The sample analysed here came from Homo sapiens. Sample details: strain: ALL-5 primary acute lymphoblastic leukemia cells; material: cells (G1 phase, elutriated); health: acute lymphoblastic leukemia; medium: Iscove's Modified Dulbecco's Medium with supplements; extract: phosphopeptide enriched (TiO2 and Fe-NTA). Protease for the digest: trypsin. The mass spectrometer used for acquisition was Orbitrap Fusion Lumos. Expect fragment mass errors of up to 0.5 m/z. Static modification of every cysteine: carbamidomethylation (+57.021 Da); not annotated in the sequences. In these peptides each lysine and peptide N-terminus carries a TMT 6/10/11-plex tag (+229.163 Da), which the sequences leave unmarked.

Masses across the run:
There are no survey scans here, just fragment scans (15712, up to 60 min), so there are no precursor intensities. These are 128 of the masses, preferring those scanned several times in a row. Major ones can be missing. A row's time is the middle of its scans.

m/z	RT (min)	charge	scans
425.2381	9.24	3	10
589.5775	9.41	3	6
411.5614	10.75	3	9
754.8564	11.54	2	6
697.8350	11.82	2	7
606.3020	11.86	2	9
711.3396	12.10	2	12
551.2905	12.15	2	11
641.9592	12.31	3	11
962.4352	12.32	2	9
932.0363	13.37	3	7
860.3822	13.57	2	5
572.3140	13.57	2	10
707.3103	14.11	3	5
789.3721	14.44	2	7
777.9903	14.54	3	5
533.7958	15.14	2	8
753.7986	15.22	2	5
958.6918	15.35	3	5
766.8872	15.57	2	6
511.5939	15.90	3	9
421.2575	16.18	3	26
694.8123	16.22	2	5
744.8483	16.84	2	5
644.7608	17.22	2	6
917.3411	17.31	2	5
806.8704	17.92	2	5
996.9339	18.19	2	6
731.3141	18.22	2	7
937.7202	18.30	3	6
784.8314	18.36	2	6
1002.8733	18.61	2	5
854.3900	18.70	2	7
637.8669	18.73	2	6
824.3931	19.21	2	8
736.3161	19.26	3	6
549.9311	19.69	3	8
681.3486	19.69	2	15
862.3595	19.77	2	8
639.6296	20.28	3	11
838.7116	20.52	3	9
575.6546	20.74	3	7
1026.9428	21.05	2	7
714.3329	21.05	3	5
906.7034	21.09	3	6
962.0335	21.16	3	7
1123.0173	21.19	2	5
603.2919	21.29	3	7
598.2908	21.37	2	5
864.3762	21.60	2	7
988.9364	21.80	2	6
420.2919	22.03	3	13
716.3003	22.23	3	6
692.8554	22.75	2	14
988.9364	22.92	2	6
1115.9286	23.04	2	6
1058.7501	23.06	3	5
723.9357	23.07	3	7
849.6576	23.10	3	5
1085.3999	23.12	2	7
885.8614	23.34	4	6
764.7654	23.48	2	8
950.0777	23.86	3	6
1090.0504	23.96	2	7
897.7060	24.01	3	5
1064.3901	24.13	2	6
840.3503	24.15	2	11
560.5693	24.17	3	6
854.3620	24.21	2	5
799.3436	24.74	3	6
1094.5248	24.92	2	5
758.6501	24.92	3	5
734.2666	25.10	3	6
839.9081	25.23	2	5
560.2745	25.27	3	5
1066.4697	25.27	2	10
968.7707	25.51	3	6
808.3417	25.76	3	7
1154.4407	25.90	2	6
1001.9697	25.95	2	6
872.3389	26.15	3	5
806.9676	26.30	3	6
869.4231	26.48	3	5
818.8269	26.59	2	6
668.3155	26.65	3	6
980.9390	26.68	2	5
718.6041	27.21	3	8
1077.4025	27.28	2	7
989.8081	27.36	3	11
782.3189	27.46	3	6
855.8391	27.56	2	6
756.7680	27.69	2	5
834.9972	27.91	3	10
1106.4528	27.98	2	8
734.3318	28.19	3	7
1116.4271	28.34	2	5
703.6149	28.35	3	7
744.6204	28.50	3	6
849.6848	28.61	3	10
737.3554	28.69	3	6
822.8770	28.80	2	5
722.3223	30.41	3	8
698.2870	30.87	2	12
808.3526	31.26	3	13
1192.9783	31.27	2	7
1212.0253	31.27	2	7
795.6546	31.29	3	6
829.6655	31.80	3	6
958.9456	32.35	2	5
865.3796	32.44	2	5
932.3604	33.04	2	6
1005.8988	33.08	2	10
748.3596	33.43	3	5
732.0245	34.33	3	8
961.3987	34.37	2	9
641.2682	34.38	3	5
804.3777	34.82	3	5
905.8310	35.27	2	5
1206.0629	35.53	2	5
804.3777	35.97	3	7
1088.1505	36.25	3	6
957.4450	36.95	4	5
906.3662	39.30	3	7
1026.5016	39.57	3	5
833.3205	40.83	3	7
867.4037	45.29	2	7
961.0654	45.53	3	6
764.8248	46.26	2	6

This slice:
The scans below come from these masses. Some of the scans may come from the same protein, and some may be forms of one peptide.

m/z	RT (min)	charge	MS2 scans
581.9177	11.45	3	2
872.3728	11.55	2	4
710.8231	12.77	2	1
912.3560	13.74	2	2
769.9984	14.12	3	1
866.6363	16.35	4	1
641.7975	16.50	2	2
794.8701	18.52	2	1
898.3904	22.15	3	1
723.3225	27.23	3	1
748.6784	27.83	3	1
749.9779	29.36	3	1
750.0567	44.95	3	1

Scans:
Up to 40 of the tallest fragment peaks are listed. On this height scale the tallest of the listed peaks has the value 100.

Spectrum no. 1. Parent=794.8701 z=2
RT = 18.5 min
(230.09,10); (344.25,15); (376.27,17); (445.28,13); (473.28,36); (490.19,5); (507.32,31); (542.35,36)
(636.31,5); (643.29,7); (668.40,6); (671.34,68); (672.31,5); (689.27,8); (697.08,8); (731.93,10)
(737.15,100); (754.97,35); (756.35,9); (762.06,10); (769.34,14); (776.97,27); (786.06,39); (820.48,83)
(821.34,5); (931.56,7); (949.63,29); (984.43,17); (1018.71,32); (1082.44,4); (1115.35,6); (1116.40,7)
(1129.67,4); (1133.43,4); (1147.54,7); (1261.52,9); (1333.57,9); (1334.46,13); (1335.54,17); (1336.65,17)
Proposed peptides:
1. NES[Phospho]EPSEMK | 99%
Peak assignments: y1 376.27, y2 507.32, y3 636.31, y5 820.48, y6 949.63, y7 1116.40, b1 344.25, b2 473.28, b4 769.34, b7 1082.44, y2-NH3 490.19, y6-H2O 931.56, y8-H3PO4 1147.54, b3-H3PO4 542.35, b4-H3PO4 671.34, b7-H3PO4 984.43, b8-H3PO4 1115.35, a2 445.28, precursor-H2O++ 786.06, b4-H3PO4 iso1 672.31, y5 iso1 821.34

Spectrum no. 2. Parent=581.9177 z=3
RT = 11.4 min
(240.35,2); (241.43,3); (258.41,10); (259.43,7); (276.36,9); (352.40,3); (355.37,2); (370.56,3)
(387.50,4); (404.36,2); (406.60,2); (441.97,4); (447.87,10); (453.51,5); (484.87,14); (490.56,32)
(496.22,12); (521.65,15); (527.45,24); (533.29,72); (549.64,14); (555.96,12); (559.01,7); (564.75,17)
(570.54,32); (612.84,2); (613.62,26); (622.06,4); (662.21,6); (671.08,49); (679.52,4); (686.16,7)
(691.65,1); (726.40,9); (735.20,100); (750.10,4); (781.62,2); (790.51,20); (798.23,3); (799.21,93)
Proposed peptides:
1. SRT[Phospho]PSASNDDQQE | 50%
2. SRTPS[Phospho]ASNDDQQE | 25%
3. S[Phospho]RTPSASNDDQQE | 15%
4. SRTPSAS[Phospho]NDDQQE | 10%
Peak assignments under the best match: y2 276.36, y3 404.36, b8++ 555.96, b9++ 613.62, b10++ 671.08, b11++ 735.20, b12++ 799.21, b6-H3PO4++ 406.60, b9-H3PO4++ 564.75, b10-H3PO4++ 622.06, b11-H3PO4++ 686.16, b12-H3PO4++ 750.10, precursor-H3PO4+++ 549.64

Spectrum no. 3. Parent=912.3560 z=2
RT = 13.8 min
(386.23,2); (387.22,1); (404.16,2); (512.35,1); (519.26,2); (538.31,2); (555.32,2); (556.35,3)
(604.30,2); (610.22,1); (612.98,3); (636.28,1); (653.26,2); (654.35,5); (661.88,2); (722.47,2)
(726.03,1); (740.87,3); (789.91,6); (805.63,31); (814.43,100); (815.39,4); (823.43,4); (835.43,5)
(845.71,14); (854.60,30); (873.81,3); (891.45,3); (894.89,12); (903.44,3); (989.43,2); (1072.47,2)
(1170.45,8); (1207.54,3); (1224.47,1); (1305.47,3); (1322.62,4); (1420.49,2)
Proposed peptides:
1. SRT[Phospho]PS[Phospho]ASNDDQQE | 50%
2. S[Phospho]RTPS[Phospho]ASNDDQQE | 45%
Peak assignments under the best match: y3 404.16, y4 519.26, y7 835.43, y10 1170.45, b3 654.35, b6 989.43, b9 1305.47, b10 1420.49, y3-H2O 386.23, y10-H3PO4 1072.47, b3-H3PO4 556.35, b6-H3PO4 891.45, b9-H3PO4 1207.54, b10-H3PO4 1322.62, b10-H3PO4++ 661.88, b12-H3PO4++ 789.91, precursor-H2O++ 903.44

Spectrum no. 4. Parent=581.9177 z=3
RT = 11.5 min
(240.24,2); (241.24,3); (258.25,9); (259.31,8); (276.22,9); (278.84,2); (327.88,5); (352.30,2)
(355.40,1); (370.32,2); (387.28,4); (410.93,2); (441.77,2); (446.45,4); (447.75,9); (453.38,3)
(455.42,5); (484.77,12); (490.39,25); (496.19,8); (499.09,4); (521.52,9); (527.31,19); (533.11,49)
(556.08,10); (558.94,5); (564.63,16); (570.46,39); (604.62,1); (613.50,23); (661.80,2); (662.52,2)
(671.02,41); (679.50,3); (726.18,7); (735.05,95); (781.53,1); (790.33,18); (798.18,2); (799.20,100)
Proposed peptides:
1. SRT[Phospho]PSASNDDQQE | 60%
2. S[Phospho]RTPSASNDDQQE | 30%
3. SRTPS[Phospho]ASNDDQQE | 5%
Peak assignments under the best match: y2 276.22, b8++ 556.08, b9++ 613.50, b10++ 671.02, b11++ 735.05, b12++ 799.20, y2-H2O 258.25, y3-NH3 387.28, b6-H2O++ 446.45, b9-H3PO4++ 564.63, b12-NH3++ or b12-H2O++ 790.33

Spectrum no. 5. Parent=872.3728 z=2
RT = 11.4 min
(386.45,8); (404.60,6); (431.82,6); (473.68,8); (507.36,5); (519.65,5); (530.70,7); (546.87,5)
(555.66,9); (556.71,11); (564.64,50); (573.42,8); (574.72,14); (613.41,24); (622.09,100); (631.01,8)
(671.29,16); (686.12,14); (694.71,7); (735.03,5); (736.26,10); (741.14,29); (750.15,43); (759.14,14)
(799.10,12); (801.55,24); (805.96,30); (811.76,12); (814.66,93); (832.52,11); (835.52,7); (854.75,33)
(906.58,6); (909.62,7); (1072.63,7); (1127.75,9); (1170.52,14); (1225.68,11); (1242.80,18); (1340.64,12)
Proposed peptides:
1. SRTPS[Phospho]ASNDDQQE | 70%
2. SRT[Phospho]PSASNDDQQE | 15%
3. SRTPSAS[Phospho]NDDQQE | 10%
Peak assignments under the best match: y7 835.52, y8 906.58, y10 1170.52, b6 909.62, b9 1225.68, b9++ 613.41, b10 1340.64, b11++ 735.03, b12++ 799.10, y10-H3PO4 1072.63, b9-H3PO4 1127.75, b9-H3PO4++ 564.64, b10-H3PO4 1242.80, b10-H3PO4++ 622.09, b11-H3PO4++ 686.12, b12-H3PO4++ 750.15

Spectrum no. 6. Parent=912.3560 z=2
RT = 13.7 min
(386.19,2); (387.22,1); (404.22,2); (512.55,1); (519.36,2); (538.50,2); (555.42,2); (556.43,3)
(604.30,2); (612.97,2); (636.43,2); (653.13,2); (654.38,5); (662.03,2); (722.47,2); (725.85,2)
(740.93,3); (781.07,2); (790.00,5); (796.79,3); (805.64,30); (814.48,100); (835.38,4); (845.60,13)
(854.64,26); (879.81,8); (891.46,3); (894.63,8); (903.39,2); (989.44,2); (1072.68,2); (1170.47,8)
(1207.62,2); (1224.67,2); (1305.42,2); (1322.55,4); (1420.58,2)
Proposed peptides:
1. S[Phospho]RTPS[Phospho]ASNDDQQE | 50%
2. SRT[Phospho]PS[Phospho]ASNDDQQE | 45%
Peak assignments under the best match: y3 404.22, y7 835.38, y10 1170.47, b3 654.38, b6 989.44, b9 1305.42, b10 1420.58, y3-H2O 386.19, b3-H3PO4 556.43, b6-H3PO4 891.46, b9-H3PO4 1207.62, b9-H3PO4++ 604.30, b10-H3PO4 1322.55, b10-H3PO4++ 662.03, b12-H3PO4++ 790.00

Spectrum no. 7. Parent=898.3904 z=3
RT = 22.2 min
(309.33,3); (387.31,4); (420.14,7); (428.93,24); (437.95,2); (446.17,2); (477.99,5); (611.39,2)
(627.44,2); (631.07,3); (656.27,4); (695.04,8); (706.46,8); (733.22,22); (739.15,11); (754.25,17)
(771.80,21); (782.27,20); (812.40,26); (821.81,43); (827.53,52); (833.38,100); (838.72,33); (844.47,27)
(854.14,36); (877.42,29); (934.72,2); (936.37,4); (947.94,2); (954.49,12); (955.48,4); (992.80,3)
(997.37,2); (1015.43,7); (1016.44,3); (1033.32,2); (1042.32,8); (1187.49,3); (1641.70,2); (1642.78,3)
Proposed peptides:
1. GSSRS[Phospho]ST[Phospho]PKGDM[Oxidation]SAVNDESF | 25%
2. GSSRSS[Phospho]T[Phospho]PKGDM[Oxidation]SAVNDESF | 10%
3. GSSRS[Phospho]S[Phospho]TPKGDM[Oxidation]SAVNDESF | 10%
4. GS[Phospho]SRSST[Phospho]PKGDM[Oxidation]SAVNDESF | 10%
5. something unlisted | 45%
Peak assignments under the best match: y5 611.39, y9 1015.43, y11 1187.49, y13 1641.70, y13++ 821.81, b4++ 309.33, b9++ 754.25, b10++ 782.27, b15++ 1042.32, b15+++ 695.04, b17+++ 771.80, y13-H2O++ 812.40, b6-H3PO4++ 387.31, b7-H3PO4 954.49, b7-H3PO4++ 477.99, b16+++ or b10-H3PO4++ 733.22, y17-H2O+++ or b17-H3PO4+++ 739.15, y9 iso1 1016.44

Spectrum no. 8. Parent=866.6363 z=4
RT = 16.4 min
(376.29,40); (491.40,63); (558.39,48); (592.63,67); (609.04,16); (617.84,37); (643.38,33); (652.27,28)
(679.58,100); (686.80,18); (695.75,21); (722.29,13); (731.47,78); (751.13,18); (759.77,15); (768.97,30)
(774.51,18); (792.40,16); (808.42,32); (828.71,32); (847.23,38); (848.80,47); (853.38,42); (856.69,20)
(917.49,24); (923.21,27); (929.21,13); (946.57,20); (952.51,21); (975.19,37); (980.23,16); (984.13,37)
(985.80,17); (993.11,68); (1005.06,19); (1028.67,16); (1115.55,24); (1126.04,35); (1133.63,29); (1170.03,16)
Proposed peptides:
1. SSS[Phospho]TSSSTVTSSAGSEQQNQSSSGSESTDK | 10%
2. SS[Phospho]STSSSTVTSSAGSEQQNQSSSGSESTDK | 10%
3. SSSTS[Phospho]SSTVTSSAGSEQQNQSSSGSESTDK | 10%
4. SSSTSS[Phospho]STVTSSAGSEQQNQSSSGSESTDK | 10%
5. something unlisted | 60%
Peak assignments under the best match: y2 491.40, y3 592.63, y4 679.58, y5 808.42, y7 952.51, y13++ 792.40, y14++ 856.69, y17++ 993.11, y18++ 1028.67, b9 1133.63, b14++ 768.97, b18++ 1005.06, b20++ 1126.04, y1 or a2 376.29, y20++ or b9-H2O 1115.55

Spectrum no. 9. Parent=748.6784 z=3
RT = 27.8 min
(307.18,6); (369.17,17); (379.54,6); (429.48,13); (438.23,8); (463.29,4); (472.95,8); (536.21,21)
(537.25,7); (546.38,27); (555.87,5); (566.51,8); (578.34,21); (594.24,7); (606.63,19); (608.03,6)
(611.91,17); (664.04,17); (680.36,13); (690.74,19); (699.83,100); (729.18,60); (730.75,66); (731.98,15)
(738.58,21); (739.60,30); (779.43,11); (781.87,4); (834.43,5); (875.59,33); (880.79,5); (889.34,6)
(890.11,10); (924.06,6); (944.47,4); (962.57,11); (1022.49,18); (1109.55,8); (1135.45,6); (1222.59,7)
Proposed peptides:
1. NSM[Oxidation]PTVSFLDQDQS[Phospho]PPR | 99%
Peak assignments: y3 369.17, y4 536.21, y6 779.43, y8 1022.49, y9 1135.45, b3 578.34, b6 875.59, b7 962.57, b8 1109.55, b9 1222.59, b9++ 611.91, y5-H3PO4 566.51, b7-H2O 944.47, b8-H2O++ 546.38, b12-H2O++ 781.87, y4-H3PO4 or b6++ 438.23, y4 iso1 537.25

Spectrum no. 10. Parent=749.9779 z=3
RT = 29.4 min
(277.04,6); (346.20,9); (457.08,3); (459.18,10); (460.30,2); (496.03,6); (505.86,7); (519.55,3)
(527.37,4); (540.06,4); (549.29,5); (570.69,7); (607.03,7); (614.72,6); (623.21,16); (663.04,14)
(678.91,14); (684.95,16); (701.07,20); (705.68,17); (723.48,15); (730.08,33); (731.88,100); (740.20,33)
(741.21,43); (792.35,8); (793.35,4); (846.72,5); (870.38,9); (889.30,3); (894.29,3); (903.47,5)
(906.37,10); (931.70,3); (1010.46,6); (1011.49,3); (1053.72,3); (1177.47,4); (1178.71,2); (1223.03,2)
Proposed peptides:
1. SSS[Phospho]DALS[Phospho]ASFNGEM[Oxidation]LGNR | 25%
2. SS[Phospho]SDALS[Phospho]ASFNGEM[Oxidation]LGNR | 25%
3. S[Phospho]SSDALS[Phospho]ASFNGEM[Oxidation]LGNR | 20%
4. S[Phospho]SS[Phospho]DALSASFNGEM[Oxidation]LGNR | 5%
5. something unlisted | 25%
Peak assignments under the best match: y3 346.20, y4 459.18, y7 792.35, y8 906.37, y9++ 527.37, y10++ 570.69, b6 870.38, y8-NH3 889.30, b8-H3PO4 1010.46, b9-H2O 1177.47, b9-H3PO4++ 549.29, b10-H3PO4++ 623.21, b10-H2O++ 663.04, y4 iso1 460.30, y7 iso1 793.35, b8-H3PO4 iso1 1011.49

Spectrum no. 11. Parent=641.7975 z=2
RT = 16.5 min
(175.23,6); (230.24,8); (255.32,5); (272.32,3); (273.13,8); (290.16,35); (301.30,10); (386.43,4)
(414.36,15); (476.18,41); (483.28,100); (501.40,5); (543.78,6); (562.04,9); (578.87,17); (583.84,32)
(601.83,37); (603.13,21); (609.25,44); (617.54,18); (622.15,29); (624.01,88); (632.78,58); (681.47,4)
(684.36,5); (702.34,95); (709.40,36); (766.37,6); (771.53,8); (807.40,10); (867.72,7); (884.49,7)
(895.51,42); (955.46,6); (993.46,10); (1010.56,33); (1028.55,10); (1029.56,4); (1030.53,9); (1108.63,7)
Proposed peptides:
1. AIS[Phospho]PEGEDR | 99%
Peak assignments: y1 175.23, y2 290.16, y4 476.18, y6 702.34, b1 301.30, b2 414.36, b5 807.40, b7 993.46, b8 1108.63, y6-H2O 684.36, y7-H3PO4 771.53, y8-H3PO4 884.49, b3-H3PO4 483.28, b5-H3PO4 709.40, b6-H3PO4 766.37, b7-H3PO4 895.51, b8-H3PO4 1010.56, precursor-H2O++ 632.78

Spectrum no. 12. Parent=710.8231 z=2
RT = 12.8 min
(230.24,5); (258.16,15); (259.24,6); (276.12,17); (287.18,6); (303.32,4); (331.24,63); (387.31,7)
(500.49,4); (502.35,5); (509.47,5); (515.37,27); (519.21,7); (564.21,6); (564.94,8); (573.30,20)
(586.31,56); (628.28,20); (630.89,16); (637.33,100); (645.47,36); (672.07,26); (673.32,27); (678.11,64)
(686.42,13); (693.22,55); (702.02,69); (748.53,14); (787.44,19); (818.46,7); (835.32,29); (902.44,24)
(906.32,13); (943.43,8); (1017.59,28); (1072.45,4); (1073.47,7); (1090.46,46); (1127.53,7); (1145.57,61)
Proposed peptides:
1. TPSASNDDQQE | 99%
Peak assignments: y2 276.12, y4 519.21, y7 835.32, y8 906.32, y10 1090.46, b1 331.24, b3 515.37, b4 586.31, b5 673.32, b6 787.44, b7 902.44, b8 1017.59, b9 1145.57, y2-H2O 258.16, y3-NH3 387.31, y10-H2O 1072.45, y10-NH3 1073.47, b9-H2O 1127.53, a1 303.32, precursor-H2O++ 702.02

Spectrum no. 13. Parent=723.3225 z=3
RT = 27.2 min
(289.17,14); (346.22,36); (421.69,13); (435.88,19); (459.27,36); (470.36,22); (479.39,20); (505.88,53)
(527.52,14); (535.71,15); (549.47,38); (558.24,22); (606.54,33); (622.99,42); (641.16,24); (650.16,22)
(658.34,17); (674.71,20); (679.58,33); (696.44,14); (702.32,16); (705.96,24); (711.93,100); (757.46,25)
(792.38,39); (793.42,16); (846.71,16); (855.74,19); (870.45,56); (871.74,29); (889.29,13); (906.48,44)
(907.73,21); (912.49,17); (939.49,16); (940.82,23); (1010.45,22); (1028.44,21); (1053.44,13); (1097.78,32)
Proposed peptides:
1. SSS[Phospho]DALSASFNGEM[Oxidation]LGNR | 45%
2. SS[Phospho]SDALSASFNGEM[Oxidation]LGNR | 40%
3. S[Phospho]SSDALSASFNGEM[Oxidation]LGNR | 15%
Peak assignments under the best match: y2 289.17, y3 346.22, y4 459.27, y7 792.38, y8 906.48, y9 1053.44, y9++ 527.52, y11++ 606.54, y12++ 650.16, b5 757.46, b6 870.45, b6++ 435.88, b7++ 479.39, b8 1028.44, b9++ 558.24, b14++ 855.74, b16++ 940.82, b7-H2O 939.49, b8-H2O 1010.45, b9-H2O++ 549.47, b10-H2O++ 622.99, a4 658.34, y7 iso1 793.42

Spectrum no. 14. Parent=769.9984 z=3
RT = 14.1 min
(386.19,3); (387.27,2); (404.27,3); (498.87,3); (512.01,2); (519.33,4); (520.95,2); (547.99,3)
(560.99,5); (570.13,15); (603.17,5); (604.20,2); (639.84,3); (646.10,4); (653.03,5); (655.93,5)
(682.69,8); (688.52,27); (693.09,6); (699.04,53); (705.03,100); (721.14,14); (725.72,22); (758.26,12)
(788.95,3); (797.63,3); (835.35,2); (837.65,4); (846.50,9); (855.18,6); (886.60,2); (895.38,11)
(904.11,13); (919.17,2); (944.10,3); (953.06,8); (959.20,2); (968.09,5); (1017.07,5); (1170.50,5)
Proposed peptides:
1. SQIRSRT[Phospho]PS[Phospho]ASNDDQQE | 25%
2. SQIRS[Phospho]RTPS[Phospho]ASNDDQQE | 25%
3. SQIRS[Phospho]RT[Phospho]PSASNDDQQE | 15%
4. S[Phospho]QIRSRTPS[Phospho]ASNDDQQE | 15%
5. something unlisted | 20%
Peak assignments under the best match: y3 404.27, y4 519.33, y7 835.35, y10 1170.50, b7++ 570.13, b13++ 895.38, b14++ 953.06, b15++ 1017.07, b16+++ 721.14, y3-H2O 386.19, y12-H3PO4++ 705.03, b9-H3PO4++ 653.03, b13-H3PO4++ 846.50, b14-H3PO4++ 904.11, b15-H3PO4++ 968.09, b10-H3PO4++ or b16-H3PO4+++ 688.52

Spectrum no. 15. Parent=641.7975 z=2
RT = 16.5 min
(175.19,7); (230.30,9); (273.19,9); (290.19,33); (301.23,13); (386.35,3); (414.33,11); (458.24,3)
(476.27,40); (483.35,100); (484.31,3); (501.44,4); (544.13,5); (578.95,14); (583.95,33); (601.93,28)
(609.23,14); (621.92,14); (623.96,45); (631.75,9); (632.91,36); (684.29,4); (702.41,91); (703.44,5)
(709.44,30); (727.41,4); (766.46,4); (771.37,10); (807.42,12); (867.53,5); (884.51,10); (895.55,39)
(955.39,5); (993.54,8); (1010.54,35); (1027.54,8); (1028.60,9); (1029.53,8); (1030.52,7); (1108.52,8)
The same precursor as scan 11 and at about the same time. Recurring here: that scan's b2, b5, b7, b8, y1, y2, y4 and y6.
Proposed peptides:
1. AIS[Phospho]PEGEDR | 99%
Peak assignments: y1 175.19, y2 290.19, y4 476.27, y6 702.41, b1 301.23, b2 414.33, b5 807.42, b7 993.54, b8 1108.52, y4-H2O 458.24, y6-H2O 684.29, y7-H3PO4 771.37, y8-H3PO4 884.51, b3-H3PO4 483.35, b5-H3PO4 709.44, b6-H3PO4 766.46, b7-H3PO4 895.55, b8-H3PO4 1010.54, a2 386.35, y2-NH3 or a1 273.19, precursor-H2O++ 632.91, b3-H3PO4 iso1 484.31, y6 iso1 703.44

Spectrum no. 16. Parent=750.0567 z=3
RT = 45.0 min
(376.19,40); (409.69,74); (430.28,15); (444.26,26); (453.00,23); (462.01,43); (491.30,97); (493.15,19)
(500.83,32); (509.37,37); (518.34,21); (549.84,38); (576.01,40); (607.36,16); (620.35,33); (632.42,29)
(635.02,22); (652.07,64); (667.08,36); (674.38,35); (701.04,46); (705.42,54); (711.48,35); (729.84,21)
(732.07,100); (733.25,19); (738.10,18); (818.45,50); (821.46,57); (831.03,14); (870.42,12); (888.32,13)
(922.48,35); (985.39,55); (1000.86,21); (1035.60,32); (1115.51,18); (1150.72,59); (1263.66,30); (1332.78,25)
Proposed peptides:
1. LSPFFTLDLS[Phospho]PTEDK | 99%
Peak assignments: y1 376.19, y2 491.30, y3 620.35, y5 818.45, y5++ 409.69, y6 985.39, y6++ 493.15, y7++ 549.84, y8++ 607.36, b2 430.28, b4 674.38, b5 821.46, b6 922.48, b7 1035.60, b7++ 518.34, b8 1150.72, b8++ 576.01, b9 1263.66, b9++ 632.42, y6-H3PO4++ 444.26, y7-H3PO4++ 500.83, y8-H3PO4 1115.51, b10-H3PO4 1332.78, b10-H3PO4++ 667.08, b13-H2O++ 870.42, b14-H3PO4++ 888.32, b7-H2O++ or b3-H2O 509.37

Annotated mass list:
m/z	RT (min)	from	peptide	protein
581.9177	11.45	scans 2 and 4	SRT[Phospho]PSASNDDQQE (site uncertain)	SGTA
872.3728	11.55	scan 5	SRTPS[Phospho]ASNDDQQE (site uncertain)	SGTA
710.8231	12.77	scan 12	TPSASNDDQQE	SGTA
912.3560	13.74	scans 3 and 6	S[Phospho]RTPS[Phospho]ASNDDQQE (site uncertain)	SGTA
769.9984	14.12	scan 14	SQIRSRT[Phospho]PS[Phospho]ASNDDQQE (only a guess)	SGTA, if the peptide is right
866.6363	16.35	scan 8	SSS[Phospho]TSSSTVTSSAGSEQQNQSSSGSESTDK (only a guess)	RYBP, if the peptide is right
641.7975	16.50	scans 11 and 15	AIS[Phospho]PEGEDR	ARHGAP32
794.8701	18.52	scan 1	NES[Phospho]EPSEMK	ARHGAP32
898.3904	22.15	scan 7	GSSRS[Phospho]ST[Phospho]PKGDM[Oxidation]SAVNDESF (only a guess)	RYBP, if the peptide is right
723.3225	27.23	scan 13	SSS[Phospho]DALSASFNGEM[Oxidation]LGNR (site uncertain)	ARHGAP32
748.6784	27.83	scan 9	NSM[Oxidation]PTVSFLDQDQS[Phospho]PPR	ARHGAP32
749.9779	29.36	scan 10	SSS[Phospho]DALS[Phospho]ASFNGEM[Oxidation]LGNR (only a guess)	ARHGAP32, if the peptide is right
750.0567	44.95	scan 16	LSPFFTLDLS[Phospho]PTEDK	ARHGAP32

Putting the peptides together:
- Scans 1, 9, 11, 13, 15 and 16: 5 peptides of Rho GTPase-activating protein 32 (ARHGAP32, A7KAX9). These scans cover residues 680-688, 730-747, 862-876, 1190-1206 and 1818-1826 of its 2087 residues. Scan 10 may belong here too.
- Scans 2, 3, 4, 5, 6 and 12: 2 peptides of Small glutamine-rich tetratricopeptide repeat-containing protein alpha (SGTA, O43765). These scans cover residues 301-313 of its 313 residues. Scan 14 may belong here too.